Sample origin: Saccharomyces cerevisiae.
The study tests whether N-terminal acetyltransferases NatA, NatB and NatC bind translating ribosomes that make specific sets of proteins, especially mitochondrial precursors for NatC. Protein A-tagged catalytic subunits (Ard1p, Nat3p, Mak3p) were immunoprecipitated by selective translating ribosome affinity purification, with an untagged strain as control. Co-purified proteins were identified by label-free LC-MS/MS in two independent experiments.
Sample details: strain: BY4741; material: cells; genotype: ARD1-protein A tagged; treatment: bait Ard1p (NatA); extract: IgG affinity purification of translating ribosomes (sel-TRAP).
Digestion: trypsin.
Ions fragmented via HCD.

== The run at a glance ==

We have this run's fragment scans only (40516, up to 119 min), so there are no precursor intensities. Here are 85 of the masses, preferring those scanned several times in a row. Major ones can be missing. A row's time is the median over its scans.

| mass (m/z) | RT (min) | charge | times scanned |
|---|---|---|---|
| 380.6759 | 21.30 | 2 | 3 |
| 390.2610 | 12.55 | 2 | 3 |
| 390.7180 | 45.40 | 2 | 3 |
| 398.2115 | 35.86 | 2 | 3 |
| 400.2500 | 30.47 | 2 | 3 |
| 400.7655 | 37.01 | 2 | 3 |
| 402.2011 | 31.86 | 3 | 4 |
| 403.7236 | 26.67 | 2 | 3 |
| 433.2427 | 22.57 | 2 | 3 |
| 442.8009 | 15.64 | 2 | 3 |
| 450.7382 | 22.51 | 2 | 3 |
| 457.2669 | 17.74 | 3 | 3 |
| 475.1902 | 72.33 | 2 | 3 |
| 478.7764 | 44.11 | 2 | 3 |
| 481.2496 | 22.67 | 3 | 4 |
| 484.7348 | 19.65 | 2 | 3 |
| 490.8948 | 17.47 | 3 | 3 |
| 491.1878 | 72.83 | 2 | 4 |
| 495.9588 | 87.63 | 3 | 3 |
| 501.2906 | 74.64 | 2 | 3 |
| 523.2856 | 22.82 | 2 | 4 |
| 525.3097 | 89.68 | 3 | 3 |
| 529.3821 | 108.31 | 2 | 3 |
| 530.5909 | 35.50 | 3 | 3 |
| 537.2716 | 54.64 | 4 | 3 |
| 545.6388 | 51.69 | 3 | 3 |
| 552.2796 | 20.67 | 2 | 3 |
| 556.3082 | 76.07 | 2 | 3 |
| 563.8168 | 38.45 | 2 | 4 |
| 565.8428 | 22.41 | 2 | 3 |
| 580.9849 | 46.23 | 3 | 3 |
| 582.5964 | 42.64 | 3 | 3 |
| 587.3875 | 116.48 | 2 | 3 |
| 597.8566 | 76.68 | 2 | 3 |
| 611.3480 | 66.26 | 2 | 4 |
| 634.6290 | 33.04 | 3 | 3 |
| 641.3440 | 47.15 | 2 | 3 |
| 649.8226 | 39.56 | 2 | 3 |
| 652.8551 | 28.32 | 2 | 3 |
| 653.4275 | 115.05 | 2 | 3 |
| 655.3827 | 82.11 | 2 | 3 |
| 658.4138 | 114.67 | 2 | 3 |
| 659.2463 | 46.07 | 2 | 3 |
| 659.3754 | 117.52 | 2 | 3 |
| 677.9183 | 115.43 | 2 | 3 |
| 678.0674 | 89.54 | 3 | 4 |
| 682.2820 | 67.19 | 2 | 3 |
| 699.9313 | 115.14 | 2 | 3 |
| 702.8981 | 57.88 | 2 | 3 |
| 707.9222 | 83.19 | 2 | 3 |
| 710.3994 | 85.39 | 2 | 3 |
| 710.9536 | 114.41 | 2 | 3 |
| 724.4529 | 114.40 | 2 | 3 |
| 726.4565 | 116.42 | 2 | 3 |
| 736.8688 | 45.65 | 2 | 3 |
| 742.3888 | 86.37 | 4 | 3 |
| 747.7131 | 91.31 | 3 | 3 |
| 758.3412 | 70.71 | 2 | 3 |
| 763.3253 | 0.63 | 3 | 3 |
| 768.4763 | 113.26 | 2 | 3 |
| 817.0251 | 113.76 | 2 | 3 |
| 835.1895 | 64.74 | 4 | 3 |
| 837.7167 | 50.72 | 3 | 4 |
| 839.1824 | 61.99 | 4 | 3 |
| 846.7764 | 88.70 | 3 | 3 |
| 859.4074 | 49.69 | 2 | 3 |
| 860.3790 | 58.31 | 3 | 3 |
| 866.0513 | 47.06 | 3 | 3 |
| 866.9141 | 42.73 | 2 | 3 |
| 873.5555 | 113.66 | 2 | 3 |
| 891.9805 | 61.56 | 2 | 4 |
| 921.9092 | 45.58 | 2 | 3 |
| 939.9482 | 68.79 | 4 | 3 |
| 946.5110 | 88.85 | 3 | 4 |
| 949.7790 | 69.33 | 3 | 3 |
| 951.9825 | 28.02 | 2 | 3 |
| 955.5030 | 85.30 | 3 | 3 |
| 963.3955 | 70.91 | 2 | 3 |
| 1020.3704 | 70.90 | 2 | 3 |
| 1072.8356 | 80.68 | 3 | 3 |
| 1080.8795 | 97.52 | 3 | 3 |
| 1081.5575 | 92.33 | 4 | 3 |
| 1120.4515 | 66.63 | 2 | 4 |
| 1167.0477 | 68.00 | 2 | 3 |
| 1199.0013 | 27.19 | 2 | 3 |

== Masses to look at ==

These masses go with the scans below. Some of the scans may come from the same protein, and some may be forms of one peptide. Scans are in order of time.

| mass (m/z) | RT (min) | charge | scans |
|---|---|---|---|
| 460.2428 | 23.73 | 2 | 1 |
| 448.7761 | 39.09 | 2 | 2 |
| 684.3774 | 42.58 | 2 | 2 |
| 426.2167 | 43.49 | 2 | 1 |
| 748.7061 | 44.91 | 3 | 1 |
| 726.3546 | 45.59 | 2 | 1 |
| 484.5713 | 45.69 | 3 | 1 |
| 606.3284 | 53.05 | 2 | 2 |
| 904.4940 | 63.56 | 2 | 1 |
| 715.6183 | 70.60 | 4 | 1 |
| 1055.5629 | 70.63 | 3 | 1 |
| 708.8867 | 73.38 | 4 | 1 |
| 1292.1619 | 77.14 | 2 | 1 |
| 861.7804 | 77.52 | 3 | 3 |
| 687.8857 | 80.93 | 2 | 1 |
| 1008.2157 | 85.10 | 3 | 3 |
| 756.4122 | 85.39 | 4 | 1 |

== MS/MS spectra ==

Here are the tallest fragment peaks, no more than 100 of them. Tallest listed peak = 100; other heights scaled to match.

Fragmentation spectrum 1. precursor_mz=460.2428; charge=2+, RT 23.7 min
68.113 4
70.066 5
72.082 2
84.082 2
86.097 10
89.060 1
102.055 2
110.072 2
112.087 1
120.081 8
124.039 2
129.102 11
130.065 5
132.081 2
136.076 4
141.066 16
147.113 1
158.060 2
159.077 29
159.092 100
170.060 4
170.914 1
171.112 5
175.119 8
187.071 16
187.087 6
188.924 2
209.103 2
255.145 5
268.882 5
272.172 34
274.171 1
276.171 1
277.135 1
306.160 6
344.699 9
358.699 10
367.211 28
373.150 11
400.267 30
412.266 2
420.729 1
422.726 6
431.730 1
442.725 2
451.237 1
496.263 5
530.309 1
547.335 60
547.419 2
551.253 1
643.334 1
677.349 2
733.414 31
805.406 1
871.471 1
Fragment ions:
Imm-P	70.066
Imm-K-NH3	84.082
Imm-E	102.055
Imm-R-NH3	112.087
Imm-F	120.081
a(2)	159.077
Imm-W	159.092
y(1)	175.119
b(2)	187.071
y(2)-NH3	255.145
y(2)	272.172
y(4) 2+	274.171
int(FK)	276.171
y(5)-NH3 2+	358.699
y(5) 2+	367.211
b(3)	373.150
y(3)	400.267
y(6)-H2O 2+	422.726
y(6) 2+	431.730
parent-H2O 2+	451.237
y(4)-NH3	530.309
y(4)	547.335
y(5)	733.414
ID: GEWFKPR - very strong, 99%

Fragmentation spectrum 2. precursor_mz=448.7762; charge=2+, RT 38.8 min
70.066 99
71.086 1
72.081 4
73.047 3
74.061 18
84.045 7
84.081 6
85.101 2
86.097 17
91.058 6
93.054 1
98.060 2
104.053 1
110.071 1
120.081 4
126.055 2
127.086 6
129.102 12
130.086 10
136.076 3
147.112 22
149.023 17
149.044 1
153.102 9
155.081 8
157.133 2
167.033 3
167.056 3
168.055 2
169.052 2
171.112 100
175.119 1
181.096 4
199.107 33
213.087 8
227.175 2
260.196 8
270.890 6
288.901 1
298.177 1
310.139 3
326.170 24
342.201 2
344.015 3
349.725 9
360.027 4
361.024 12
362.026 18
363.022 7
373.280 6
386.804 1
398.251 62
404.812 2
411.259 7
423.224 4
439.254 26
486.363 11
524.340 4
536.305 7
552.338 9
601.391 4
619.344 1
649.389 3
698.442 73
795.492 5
Fragment ions:
Imm-P	70.066
a(1)	74.061
Imm-K-NH3	84.081
Imm-L/I	86.097
y(1)-H2O	129.102
y(1)-NH3	130.086
y(1)	147.112
a(2)	171.112
b(2)-H2O	181.096
b(2)	199.107
int(PD)	213.087
int(IL)	227.175
y(2)	260.196
int(PPD)	310.139
int(PDI)	326.170
int(DIL)	342.201
y(6) 2+	349.725
y(3)	373.280
y(7) 2+	398.251
int(PPDI)	423.224
int(PDIL)	439.254
y(4)	486.363
int(PPDIL)	536.305
int(PDILI)	552.338
y(5)	601.391
b(6)-H2O	619.344
int(PPDILI)	649.389
y(6)	698.442
y(7)	795.492
ID: TPPDILIK - very strong, 99%

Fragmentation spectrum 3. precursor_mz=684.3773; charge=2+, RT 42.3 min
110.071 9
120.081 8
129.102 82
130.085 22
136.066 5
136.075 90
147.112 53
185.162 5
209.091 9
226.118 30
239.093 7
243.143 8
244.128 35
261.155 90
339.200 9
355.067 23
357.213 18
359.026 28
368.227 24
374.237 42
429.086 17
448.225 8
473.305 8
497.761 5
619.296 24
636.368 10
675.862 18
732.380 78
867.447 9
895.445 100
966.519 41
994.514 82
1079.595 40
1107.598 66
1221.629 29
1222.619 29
Fragment ions:
y(1)-H2O	129.102
y(1)-NH3	130.085
Imm-Y	136.075
y(1)	147.112
y(2)-H2O	243.143
y(2)-NH3	244.128
y(2)	261.155
y(3)-NH3	357.213
y(3)	374.237
b(7) 2+	448.225
y(4)	473.305
b(8) 2+	497.761
b(5)	619.296
y(5)	636.368
parent-NH3 2+	675.862
b(6)	732.380
a(7)	867.447
b(7)	895.445
a(8)	966.519
b(8)	994.514
a(9)	1079.595
b(9)	1107.598
b(10)	1221.629
ID: RYMPAIYVLNK - very strong, 99%

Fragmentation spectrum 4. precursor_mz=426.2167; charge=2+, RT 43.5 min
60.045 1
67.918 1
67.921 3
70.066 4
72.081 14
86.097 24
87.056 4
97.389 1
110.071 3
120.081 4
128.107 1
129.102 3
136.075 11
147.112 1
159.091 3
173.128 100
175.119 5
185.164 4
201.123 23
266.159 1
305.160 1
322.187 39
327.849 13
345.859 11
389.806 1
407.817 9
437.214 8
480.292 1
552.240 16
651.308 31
Fragment ions:
a(1)	60.045
Imm-V	72.081
Imm-L/I	86.097
Imm-F	120.081
a(2)	173.128
y(1)	175.119
b(2)	201.123
y(2)-NH3	305.160
y(2)	322.187
y(3)	437.214
y(4)	552.240
y(5)	651.308
ID: SLVDDFR - very strong, 99%

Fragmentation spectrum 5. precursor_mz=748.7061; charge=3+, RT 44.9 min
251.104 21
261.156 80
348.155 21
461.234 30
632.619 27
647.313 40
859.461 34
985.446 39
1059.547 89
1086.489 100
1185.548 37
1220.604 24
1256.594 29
Fragment ions:
y(3)	261.156
int(AFE)	348.155
y(5)	461.234
y(6)	647.313
b(9)	859.461
y(9)	985.446
b(11)	1059.547
y(10)	1086.489
y(11)	1185.548
y(12)	1256.594
ID: KAALEAGAFEAVTSNHWAEGGK - strong, 90%

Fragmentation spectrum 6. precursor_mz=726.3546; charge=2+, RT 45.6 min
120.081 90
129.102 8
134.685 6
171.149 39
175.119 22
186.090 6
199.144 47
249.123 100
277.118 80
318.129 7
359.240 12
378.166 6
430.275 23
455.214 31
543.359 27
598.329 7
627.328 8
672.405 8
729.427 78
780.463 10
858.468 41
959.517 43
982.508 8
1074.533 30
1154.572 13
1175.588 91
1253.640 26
Fragment ions:
Imm-F	120.081
y(1)	175.119
a(2)	249.123
b(2)	277.118
int(TDT)	318.129
y(3)	359.240
b(3)	378.166
y(4)	430.275
y(5)	543.359
y(6)	672.405
y(7)	729.427
y(8)	858.468
y(9)	959.517
y(10)	1074.533
y(11)	1175.588
ID: FETDTEGEIAAIR - very strong, 99%

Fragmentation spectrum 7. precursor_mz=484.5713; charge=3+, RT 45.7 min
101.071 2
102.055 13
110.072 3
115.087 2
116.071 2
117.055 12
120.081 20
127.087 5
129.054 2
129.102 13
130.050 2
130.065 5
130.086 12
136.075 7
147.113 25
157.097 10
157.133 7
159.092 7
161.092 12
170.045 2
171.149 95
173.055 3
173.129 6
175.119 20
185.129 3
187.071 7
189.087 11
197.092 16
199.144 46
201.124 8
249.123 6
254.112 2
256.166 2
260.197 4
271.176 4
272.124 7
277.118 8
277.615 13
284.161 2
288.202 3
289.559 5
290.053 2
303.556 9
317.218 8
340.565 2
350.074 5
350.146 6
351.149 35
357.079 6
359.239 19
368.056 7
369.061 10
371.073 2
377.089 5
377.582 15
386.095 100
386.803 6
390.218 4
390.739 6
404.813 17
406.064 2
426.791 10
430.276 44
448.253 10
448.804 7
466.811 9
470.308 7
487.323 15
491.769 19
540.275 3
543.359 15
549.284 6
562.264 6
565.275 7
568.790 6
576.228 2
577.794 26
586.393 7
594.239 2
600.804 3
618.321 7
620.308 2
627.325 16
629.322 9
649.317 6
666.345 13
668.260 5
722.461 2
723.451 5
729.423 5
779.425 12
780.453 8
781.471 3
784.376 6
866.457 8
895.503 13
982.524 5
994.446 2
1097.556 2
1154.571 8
The same neutral mass as scan 6, at another charge and at about the same time. The peaks in common include that scan's b(2), y(1), y(3), y(4), y(5) and y(7).
Fragment ions:
Imm-E	102.055
Imm-F	120.081
y(1)	175.119
a(2)	249.123
y(2)-NH3	271.176
b(2)	277.118
y(2)	288.202
y(3)	359.239
y(4)	430.276
y(5)	543.359
b(5)-H2O	576.228
b(5)	594.239
y(7)	729.423
ID: FETDTEGEIAAIR - strong, 90%

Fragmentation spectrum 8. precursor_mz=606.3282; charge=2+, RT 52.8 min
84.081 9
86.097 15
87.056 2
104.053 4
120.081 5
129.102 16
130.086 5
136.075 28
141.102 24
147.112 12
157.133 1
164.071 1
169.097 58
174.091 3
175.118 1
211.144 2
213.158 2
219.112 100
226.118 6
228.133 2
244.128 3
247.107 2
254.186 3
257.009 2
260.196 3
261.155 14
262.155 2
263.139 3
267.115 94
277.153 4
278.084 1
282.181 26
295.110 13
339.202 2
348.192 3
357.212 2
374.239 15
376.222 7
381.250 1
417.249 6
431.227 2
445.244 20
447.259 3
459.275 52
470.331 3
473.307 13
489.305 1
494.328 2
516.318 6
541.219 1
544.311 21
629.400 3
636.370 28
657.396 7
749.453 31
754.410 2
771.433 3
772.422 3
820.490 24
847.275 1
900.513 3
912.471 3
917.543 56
Relative to scan 3, this peptide measures about 156.10 Da lighter. Recurring here: that scan's y(1), y(2), y(3), y(4) and y(5).
Fragment ions:
Imm-K-NH3	84.081
Imm-L/I	86.097
Imm-N	87.056
Imm-M	104.053
y(1)-H2O	129.102
y(1)-NH3	130.086
Imm-Y	136.075
int(PA-CO)	141.102
y(1)	147.112
int(PA)	169.097
int(VL)	213.158
int(LN)	228.133
y(2)-NH3	244.128
y(2)	261.155
int(YV)	263.139
a(2)	267.115
int(IY)	277.153
int(PAI)	282.181
b(2)	295.110
int(AIY)	348.192
y(3)-NH3	357.212
y(3)	374.239
int(IYV)	376.222
int(PAIY)	445.244
int(AIYV)	447.259
y(8) 2+	459.275
y(4)	473.307
int(IYVL)	489.305
int(PAIYV)	544.311
y(5)	636.370
int(PAIYVL)	657.396
y(6)	749.453
y(7)	820.490
y(8)-NH3	900.513
y(8)	917.543
ID: YMPAIYVLNK - very strong, 99%

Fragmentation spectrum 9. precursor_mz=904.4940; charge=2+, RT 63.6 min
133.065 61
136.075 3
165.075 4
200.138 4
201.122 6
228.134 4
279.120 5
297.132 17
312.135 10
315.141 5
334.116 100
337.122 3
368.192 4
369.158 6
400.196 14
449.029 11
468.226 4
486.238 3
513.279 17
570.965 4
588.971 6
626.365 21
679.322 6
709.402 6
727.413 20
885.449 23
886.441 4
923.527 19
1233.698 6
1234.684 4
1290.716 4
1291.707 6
Fragment ions:
Imm-Y	136.075
int(PGGVG)	368.192
b(3)	400.196
b(4)	513.279
b(5)	626.365
b(6)-H2O	709.402
b(6)	727.413
y(10)	885.449
b(8)	923.527
b(12)	1233.698
b(13)	1290.716
ID: YVHLITPVPGGVGPMTVA - strong, 90%

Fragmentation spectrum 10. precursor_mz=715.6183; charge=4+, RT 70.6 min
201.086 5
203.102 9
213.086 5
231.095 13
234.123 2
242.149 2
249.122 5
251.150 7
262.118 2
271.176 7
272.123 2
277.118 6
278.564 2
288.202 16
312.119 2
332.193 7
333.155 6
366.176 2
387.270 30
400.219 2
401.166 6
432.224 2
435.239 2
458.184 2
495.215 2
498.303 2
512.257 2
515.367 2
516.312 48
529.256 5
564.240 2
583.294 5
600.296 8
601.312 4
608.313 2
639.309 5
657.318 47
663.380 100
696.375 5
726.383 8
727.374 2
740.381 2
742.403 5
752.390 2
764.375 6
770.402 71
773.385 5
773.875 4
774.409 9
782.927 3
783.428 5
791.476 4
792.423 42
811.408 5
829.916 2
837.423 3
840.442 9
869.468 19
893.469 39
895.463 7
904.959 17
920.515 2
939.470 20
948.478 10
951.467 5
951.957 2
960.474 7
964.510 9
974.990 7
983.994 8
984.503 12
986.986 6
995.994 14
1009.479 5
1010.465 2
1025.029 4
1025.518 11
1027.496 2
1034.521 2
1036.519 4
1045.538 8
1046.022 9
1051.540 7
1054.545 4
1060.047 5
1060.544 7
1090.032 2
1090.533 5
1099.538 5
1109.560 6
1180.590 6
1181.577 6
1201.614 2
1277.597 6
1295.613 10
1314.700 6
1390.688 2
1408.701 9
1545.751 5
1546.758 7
Fragment ions:
int(AE)	201.086
int(TE-CO)	203.102
int(TE-H2O)	213.086
int(TE)	231.095
int(NF-CO)	234.123
int(AGI)	242.149
int(EF-CO)	249.122
int(IH)	251.150
int(NF)	262.118
b(3)	271.176
int(AAE)	272.123
int(EF)	277.118
y(2)	288.202
y(5) 2+	332.193
int(ANF)	333.155
int(HLD)	366.176
y(3)	387.270
b(4)	400.219
int(AAEE)	401.166
int(VANF)	432.224
b(9) 2+	435.239
int(HLDE)	495.215
y(4)-H2O	498.303
int(NFIH)	512.257
y(4)	516.312
b(5)	529.256
b(6)	600.296
b(12) 2+	601.312
b(7)-H2O	639.309
b(7)	657.318
y(5)	663.380
b(14) 2+	726.383
a(8)	742.403
b(8)-H2O	752.390
y(13)-H2O 2+	764.375
b(8)	770.402
y(13) 2+	773.385
y(6)-H2O	774.409
b(15) 2+	782.927
y(6)	792.423
y(14) 2+	829.916
b(16) 2+	840.442
b(9)	869.468
y(7)	893.469
b(17) 2+	904.959
b(18)-H2O 2+	939.470
b(18) 2+	948.478
y(16)-H2O 2+	951.467
y(16)-NH3 2+	951.957
y(16) 2+	960.474
y(8)	964.510
b(19)-H2O 2+	974.990
b(19) 2+	983.994
b(19) 2+ isotope	984.503
y(17)-H2O 2+	986.986
y(17) 2+	995.994
b(20)-H2O 2+	1025.518
b(20) 2+	1034.521
y(18)-H2O 2+	1036.519
y(18) 2+	1045.538
y(9)	1051.540
b(11)	1054.545
b(21)-H2O 2+	1090.032
b(21)-NH3 2+	1090.533
y(10)	1180.590
b(12)	1201.614
y(11)-H2O	1277.597
y(11)	1295.613
b(13)	1314.700
y(12)-H2O	1390.688
y(12)	1408.701
y(13)	1545.751
y(13) isotope	1546.758
ID: KAAEEAGIVANFIHLDESATEFEVLR - very strong, 99%

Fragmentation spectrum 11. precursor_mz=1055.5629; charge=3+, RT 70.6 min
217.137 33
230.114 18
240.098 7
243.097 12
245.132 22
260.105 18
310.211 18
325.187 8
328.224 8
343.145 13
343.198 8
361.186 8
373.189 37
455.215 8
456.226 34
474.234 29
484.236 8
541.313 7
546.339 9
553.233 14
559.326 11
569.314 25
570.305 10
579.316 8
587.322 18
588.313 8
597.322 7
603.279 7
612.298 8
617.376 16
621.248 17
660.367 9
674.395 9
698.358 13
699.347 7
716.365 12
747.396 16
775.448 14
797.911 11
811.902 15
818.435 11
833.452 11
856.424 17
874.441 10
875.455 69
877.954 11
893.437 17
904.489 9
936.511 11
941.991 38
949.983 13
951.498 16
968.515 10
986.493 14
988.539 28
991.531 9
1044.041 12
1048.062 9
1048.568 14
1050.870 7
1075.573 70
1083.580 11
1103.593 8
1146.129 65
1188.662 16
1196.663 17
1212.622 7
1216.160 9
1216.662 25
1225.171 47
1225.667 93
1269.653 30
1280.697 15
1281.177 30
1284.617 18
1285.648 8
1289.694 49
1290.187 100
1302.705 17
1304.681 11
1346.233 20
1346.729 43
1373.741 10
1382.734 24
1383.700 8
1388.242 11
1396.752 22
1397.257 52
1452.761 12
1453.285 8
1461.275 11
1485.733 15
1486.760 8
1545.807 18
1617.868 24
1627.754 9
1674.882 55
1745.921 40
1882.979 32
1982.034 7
Fragment ions:
a(2)	217.137
int(QT)	230.114
b(2)	245.132
int(MQ)	260.105
int(PVL)	310.211
int(QTL-H2O)	325.187
int(QTL)	343.198
y(3)	361.186
b(3)	373.189
b(4)-H2O	456.226
b(4)	474.234
int(PVLVH)	546.339
a(5)	559.326
b(5)-H2O	569.314
b(5)-NH3	570.305
b(5)	587.322
int(PVLVHA)	617.376
y(6)	660.367
b(6)-H2O	698.358
b(6)-NH3	699.347
b(6)	716.365
y(7)	747.396
y(8)	818.435
b(8)-H2O	856.424
b(8)	874.441
y(9)	875.455
y(19) 2+	941.991
y(10)	988.539
y(20) 2+	991.531
y(21) 2+	1048.062
y(21) 2+ isotope	1048.568
y(11)	1075.573
y(23) 2+	1146.129
y(12)	1188.662
y(24) 2+	1196.663
y(25)-H2O 2+	1216.160
y(25)-NH3 2+	1216.662
y(25) 2+	1225.171
y(25) 2+ isotope	1225.667
y(26)-H2O 2+	1280.697
y(26)-NH3 2+	1281.177
y(26) 2+	1289.694
y(26) 2+ isotope	1290.187
y(13)	1302.705
b(27) 2+	1346.233
b(27) 2+ isotope	1346.729
y(14)	1373.741
y(28)-NH3 2+	1388.242
y(28) 2+	1396.752
y(28) 2+ isotope	1397.257
b(30)-H2O 2+	1486.760
y(16)	1617.868
y(17)	1674.882
y(18)	1745.921
y(19)	1882.979
y(20)	1982.034
ID: LMQTLEGTPVLVHAGPFANISIGASSVIADR - very strong, 99%

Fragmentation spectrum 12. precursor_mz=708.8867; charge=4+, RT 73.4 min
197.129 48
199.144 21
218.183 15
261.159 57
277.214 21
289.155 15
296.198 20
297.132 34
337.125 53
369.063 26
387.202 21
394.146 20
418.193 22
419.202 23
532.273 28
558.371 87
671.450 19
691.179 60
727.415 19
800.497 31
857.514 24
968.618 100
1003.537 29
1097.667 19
Fragment ions:
int(VPV)	296.198
y(5)	558.371
y(6)	671.450
b(7)	727.415
y(7)	800.497
y(8)	857.514
y(18) 2+	1003.537
ID: QFGVPVVVAINKFETDTEGEIAAIRK as its M+1 isotope - weak, 55%

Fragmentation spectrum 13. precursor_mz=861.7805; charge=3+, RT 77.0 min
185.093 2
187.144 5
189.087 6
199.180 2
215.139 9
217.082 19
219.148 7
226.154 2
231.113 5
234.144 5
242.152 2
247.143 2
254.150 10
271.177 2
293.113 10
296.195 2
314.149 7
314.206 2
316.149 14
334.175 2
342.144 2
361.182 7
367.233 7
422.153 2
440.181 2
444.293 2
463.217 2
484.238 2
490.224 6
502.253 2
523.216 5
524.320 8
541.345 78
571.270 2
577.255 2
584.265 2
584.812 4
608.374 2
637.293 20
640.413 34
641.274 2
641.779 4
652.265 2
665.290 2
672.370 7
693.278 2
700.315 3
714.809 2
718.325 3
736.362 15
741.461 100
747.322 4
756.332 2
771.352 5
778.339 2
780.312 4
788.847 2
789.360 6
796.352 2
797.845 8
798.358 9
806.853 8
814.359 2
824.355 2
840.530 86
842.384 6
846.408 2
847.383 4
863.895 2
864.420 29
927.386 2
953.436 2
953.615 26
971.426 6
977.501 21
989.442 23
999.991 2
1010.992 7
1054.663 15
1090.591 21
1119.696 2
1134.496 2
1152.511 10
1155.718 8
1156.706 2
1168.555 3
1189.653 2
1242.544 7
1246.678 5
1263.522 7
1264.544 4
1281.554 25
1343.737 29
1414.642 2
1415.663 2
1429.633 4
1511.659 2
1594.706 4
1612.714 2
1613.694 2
Fragment ions:
a(2)	187.144
int(ES-CO)	189.087
b(2)	215.139
int(ES)	217.082
b(3)-H2O	254.150
y(5) 2+	271.177
int(EY)	293.113
int(TLV-H2O)	296.195
int(TLV)	314.206
int(PGVI)	367.233
int(EYE)	422.153
int(YEF)	440.181
y(4)	444.293
b(5)-H2O	484.238
b(5)	502.253
y(5)-NH3	524.320
y(5)	541.345
b(6)-H2O	571.270
y(6)	640.413
b(7)-H2O	700.315
b(7)	718.325
y(7)	741.461
b(8)-H2O	771.352
b(8)	789.360
y(8)	840.530
b(9)-H2O	842.384
y(9)	953.615
b(10)-H2O	971.426
b(10)	989.442
y(10)	1054.663
b(11)-H2O	1134.496
b(11)	1152.511
y(11)	1155.718
b(12)	1281.554
b(14)-H2O	1511.659
b(15)-H2O	1612.714
ID: LTGTESEAAEYEFTTLVTVPGVIR - very strong, 99%

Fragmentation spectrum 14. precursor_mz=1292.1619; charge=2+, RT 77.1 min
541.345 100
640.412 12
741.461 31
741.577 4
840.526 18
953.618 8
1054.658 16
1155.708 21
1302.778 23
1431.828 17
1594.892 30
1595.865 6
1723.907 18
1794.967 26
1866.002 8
Same neutral mass as scan 13, at another charge and at about the same time. Shared peaks include scan 13's y(5), y(6), y(7), y(8), y(9), y(10) and y(11).
Fragment ions:
y(5)	541.345
y(6)	640.412
y(7)	741.461
y(8)	840.526
y(9)	953.618
y(10)	1054.658
y(11)	1155.708
y(12)	1302.778
y(13)	1431.828
y(14)	1594.892
y(15)	1723.907
y(16)	1794.967
y(17)	1866.002
ID: LTGTESEAAEYEFTTLVTVPGVIR - very strong, 99%

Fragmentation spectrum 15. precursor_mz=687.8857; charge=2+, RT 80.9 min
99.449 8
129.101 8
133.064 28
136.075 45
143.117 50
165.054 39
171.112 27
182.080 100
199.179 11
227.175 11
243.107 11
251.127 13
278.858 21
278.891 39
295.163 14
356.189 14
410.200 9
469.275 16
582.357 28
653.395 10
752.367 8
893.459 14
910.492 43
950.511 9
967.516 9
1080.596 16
Fragment ions:
Imm-Y	136.075
int(LG-CO)	143.117
int(LG)	171.112
y(1)	182.080
a(2)	199.179
b(2)	227.175
int(NQ)	243.107
y(2)	295.163
int(INQ)	356.189
b(4)	469.275
b(5)	582.357
b(6)	653.395
b(8)-NH3	893.459
b(8)	910.492
b(10)	1080.596
ID: LINQLAQELGIY - very strong, 99%

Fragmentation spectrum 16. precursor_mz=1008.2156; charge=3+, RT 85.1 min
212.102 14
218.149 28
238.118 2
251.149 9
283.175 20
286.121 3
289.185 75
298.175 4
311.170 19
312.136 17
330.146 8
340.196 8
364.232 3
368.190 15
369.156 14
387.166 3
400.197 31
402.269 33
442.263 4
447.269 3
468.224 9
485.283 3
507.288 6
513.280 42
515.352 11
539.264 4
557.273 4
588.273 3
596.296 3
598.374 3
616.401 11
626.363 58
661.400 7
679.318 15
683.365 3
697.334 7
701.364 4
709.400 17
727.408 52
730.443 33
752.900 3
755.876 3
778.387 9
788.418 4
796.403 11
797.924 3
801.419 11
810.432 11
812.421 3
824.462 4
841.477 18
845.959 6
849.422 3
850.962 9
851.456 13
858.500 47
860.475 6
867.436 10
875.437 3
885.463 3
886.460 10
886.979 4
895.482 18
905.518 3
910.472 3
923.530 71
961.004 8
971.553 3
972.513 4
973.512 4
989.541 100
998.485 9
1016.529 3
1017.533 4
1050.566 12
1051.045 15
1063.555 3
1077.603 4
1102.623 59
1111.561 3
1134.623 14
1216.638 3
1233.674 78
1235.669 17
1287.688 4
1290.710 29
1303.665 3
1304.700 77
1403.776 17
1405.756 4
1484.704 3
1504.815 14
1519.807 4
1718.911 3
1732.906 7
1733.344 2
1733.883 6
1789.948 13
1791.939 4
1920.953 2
Relative to scan 9, this peptide measures about 1214.65 Da heavier. Recurring here: that scan's b(3), b(4), b(5), b(6), b(8) and b(13).
Fragment ions:
int(PGG)	212.102
y(2)	218.149
int(HL)	251.149
int(GPM)	286.121
y(3)	289.185
int(TPV)	298.175
int(VPGG)	311.170
int(PMT-H2O)	312.136
int(PMT)	330.146
int(HLI)	364.232
int(PGGVG)	368.190
int(GPMT)	387.166
b(3)	400.197
y(4)	402.269
int(NTLI)	442.263
a(4)	485.283
int(PVPGGV)	507.288
b(4)	513.280
y(5)	515.352
y(6)	616.401
b(5)	626.363
b(6)-H2O	709.400
b(6)	727.408
y(7)	730.443
b(16)-H2O 2+	801.419
b(16) 2+	810.432
b(7)	824.462
y(8)-NH3	841.477
b(17)-H2O 2+	850.962
b(17)-H2O 2+ isotope	851.456
y(8)	858.500
y(17)-H2O 2+	886.460
b(18) 2+	895.482
b(8)-H2O	905.518
b(8)	923.530
b(19) 2+	961.004
y(9)-NH3	972.513
y(19) 2+	973.512
y(9)	989.541
b(10)	1077.603
y(10)	1102.623
b(11)	1134.623
y(11)-NH3	1216.638
y(11)	1233.674
b(13)	1290.710
y(12)	1304.700
y(13)	1403.776
y(14)	1504.815
b(17)	1718.911
y(16)	1732.906
b(18)	1789.948
ID: YVHLITPVPGGVGPMTVAMLMQNTLIAAK - very strong, 99%

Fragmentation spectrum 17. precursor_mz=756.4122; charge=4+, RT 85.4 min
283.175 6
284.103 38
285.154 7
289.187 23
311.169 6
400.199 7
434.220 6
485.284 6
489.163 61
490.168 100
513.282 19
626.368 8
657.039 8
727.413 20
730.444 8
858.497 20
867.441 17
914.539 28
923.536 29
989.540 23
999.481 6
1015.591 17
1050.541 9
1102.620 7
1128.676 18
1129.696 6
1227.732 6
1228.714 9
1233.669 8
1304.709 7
Same neutral mass as scan 16, in a different charge state and at about the same time. The peaks in common include that scan's b(8), y(3), y(7), y(8), y(9), y(10), y(11) and y(12).
Fragment ions:
y(3)	289.187
int(VPGG)	311.169
b(3)	400.199
a(4)	485.284
b(4)	513.282
b(5)	626.368
b(6)	727.413
y(7)	730.444
y(8)	858.497
b(8)	923.536
y(9)	989.540
y(21) 2+	1050.541
y(10)	1102.620
y(11)	1233.669
y(12)	1304.709
ID: YVHLITPVPGGVGPMTVAMLMQNTLIAAK - strong, 90%

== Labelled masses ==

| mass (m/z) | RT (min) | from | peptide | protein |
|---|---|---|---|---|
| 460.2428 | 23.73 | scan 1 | GEWFKPR | ADE3 |
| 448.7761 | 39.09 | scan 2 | TPPDILIK | RBG1 |
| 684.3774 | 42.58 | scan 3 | RYMPAIYVLNK | RBG1 |
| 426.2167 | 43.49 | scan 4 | SLVDDFR | RBG1 |
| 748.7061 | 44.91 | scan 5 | KAALEAGAFEAVTSNHWAEGGK | ADE3 |
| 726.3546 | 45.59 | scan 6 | FETDTEGEIAAIR | ADE3 |
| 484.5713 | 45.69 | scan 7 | FETDTEGEIAAIR | ADE3 |
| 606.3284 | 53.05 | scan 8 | YMPAIYVLNK | RBG1 |
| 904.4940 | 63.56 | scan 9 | YVHLITPVPGGVGPMTVA | ADE3 |
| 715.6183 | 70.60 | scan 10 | KAAEEAGIVANFIHLDESATEFEVLR | ADE3 |
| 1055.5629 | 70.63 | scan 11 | LMQTLEGTPVLVHAGPFANISIGASSVIADR | ADE3 |
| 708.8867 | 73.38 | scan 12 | QFGVPVVVAINKFETDTEGEIAAIRK as its M+1 isotope (uncertain) | ADE3, if the peptide is right |
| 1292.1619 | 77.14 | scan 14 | LTGTESEAAEYEFTTLVTVPGVIR | RBG1 |
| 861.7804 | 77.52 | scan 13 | LTGTESEAAEYEFTTLVTVPGVIR | RBG1 |
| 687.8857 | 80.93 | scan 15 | LINQLAQELGIY | ADE3 |
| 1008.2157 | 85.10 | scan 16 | YVHLITPVPGGVGPMTVAMLMQNTLIAAK | ADE3 |
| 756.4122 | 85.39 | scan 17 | YVHLITPVPGGVGPMTVAMLMQNTLIAAK | ADE3 |

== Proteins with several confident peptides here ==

- Scans 1, 5, 6, 7, 9, 10, 11, 15, 16 and 17: 8 peptides of C-1-tetrahydrofolate synthase, cytoplasmic (ADE3, P07245). These scans cover residues 57-82, 221-227, 269-297, 334-345, 628-658 and 771-805 of its 946 residues. Scan 12 may belong here too.
- Scans 2, 3, 4, 8, 13 and 14: 5 peptides of Ribosome-interacting GTPase 1 (RBG1, P39729). These scans cover residues 85-108, 176-183, 241-251 and 330-336 of its 369 residues.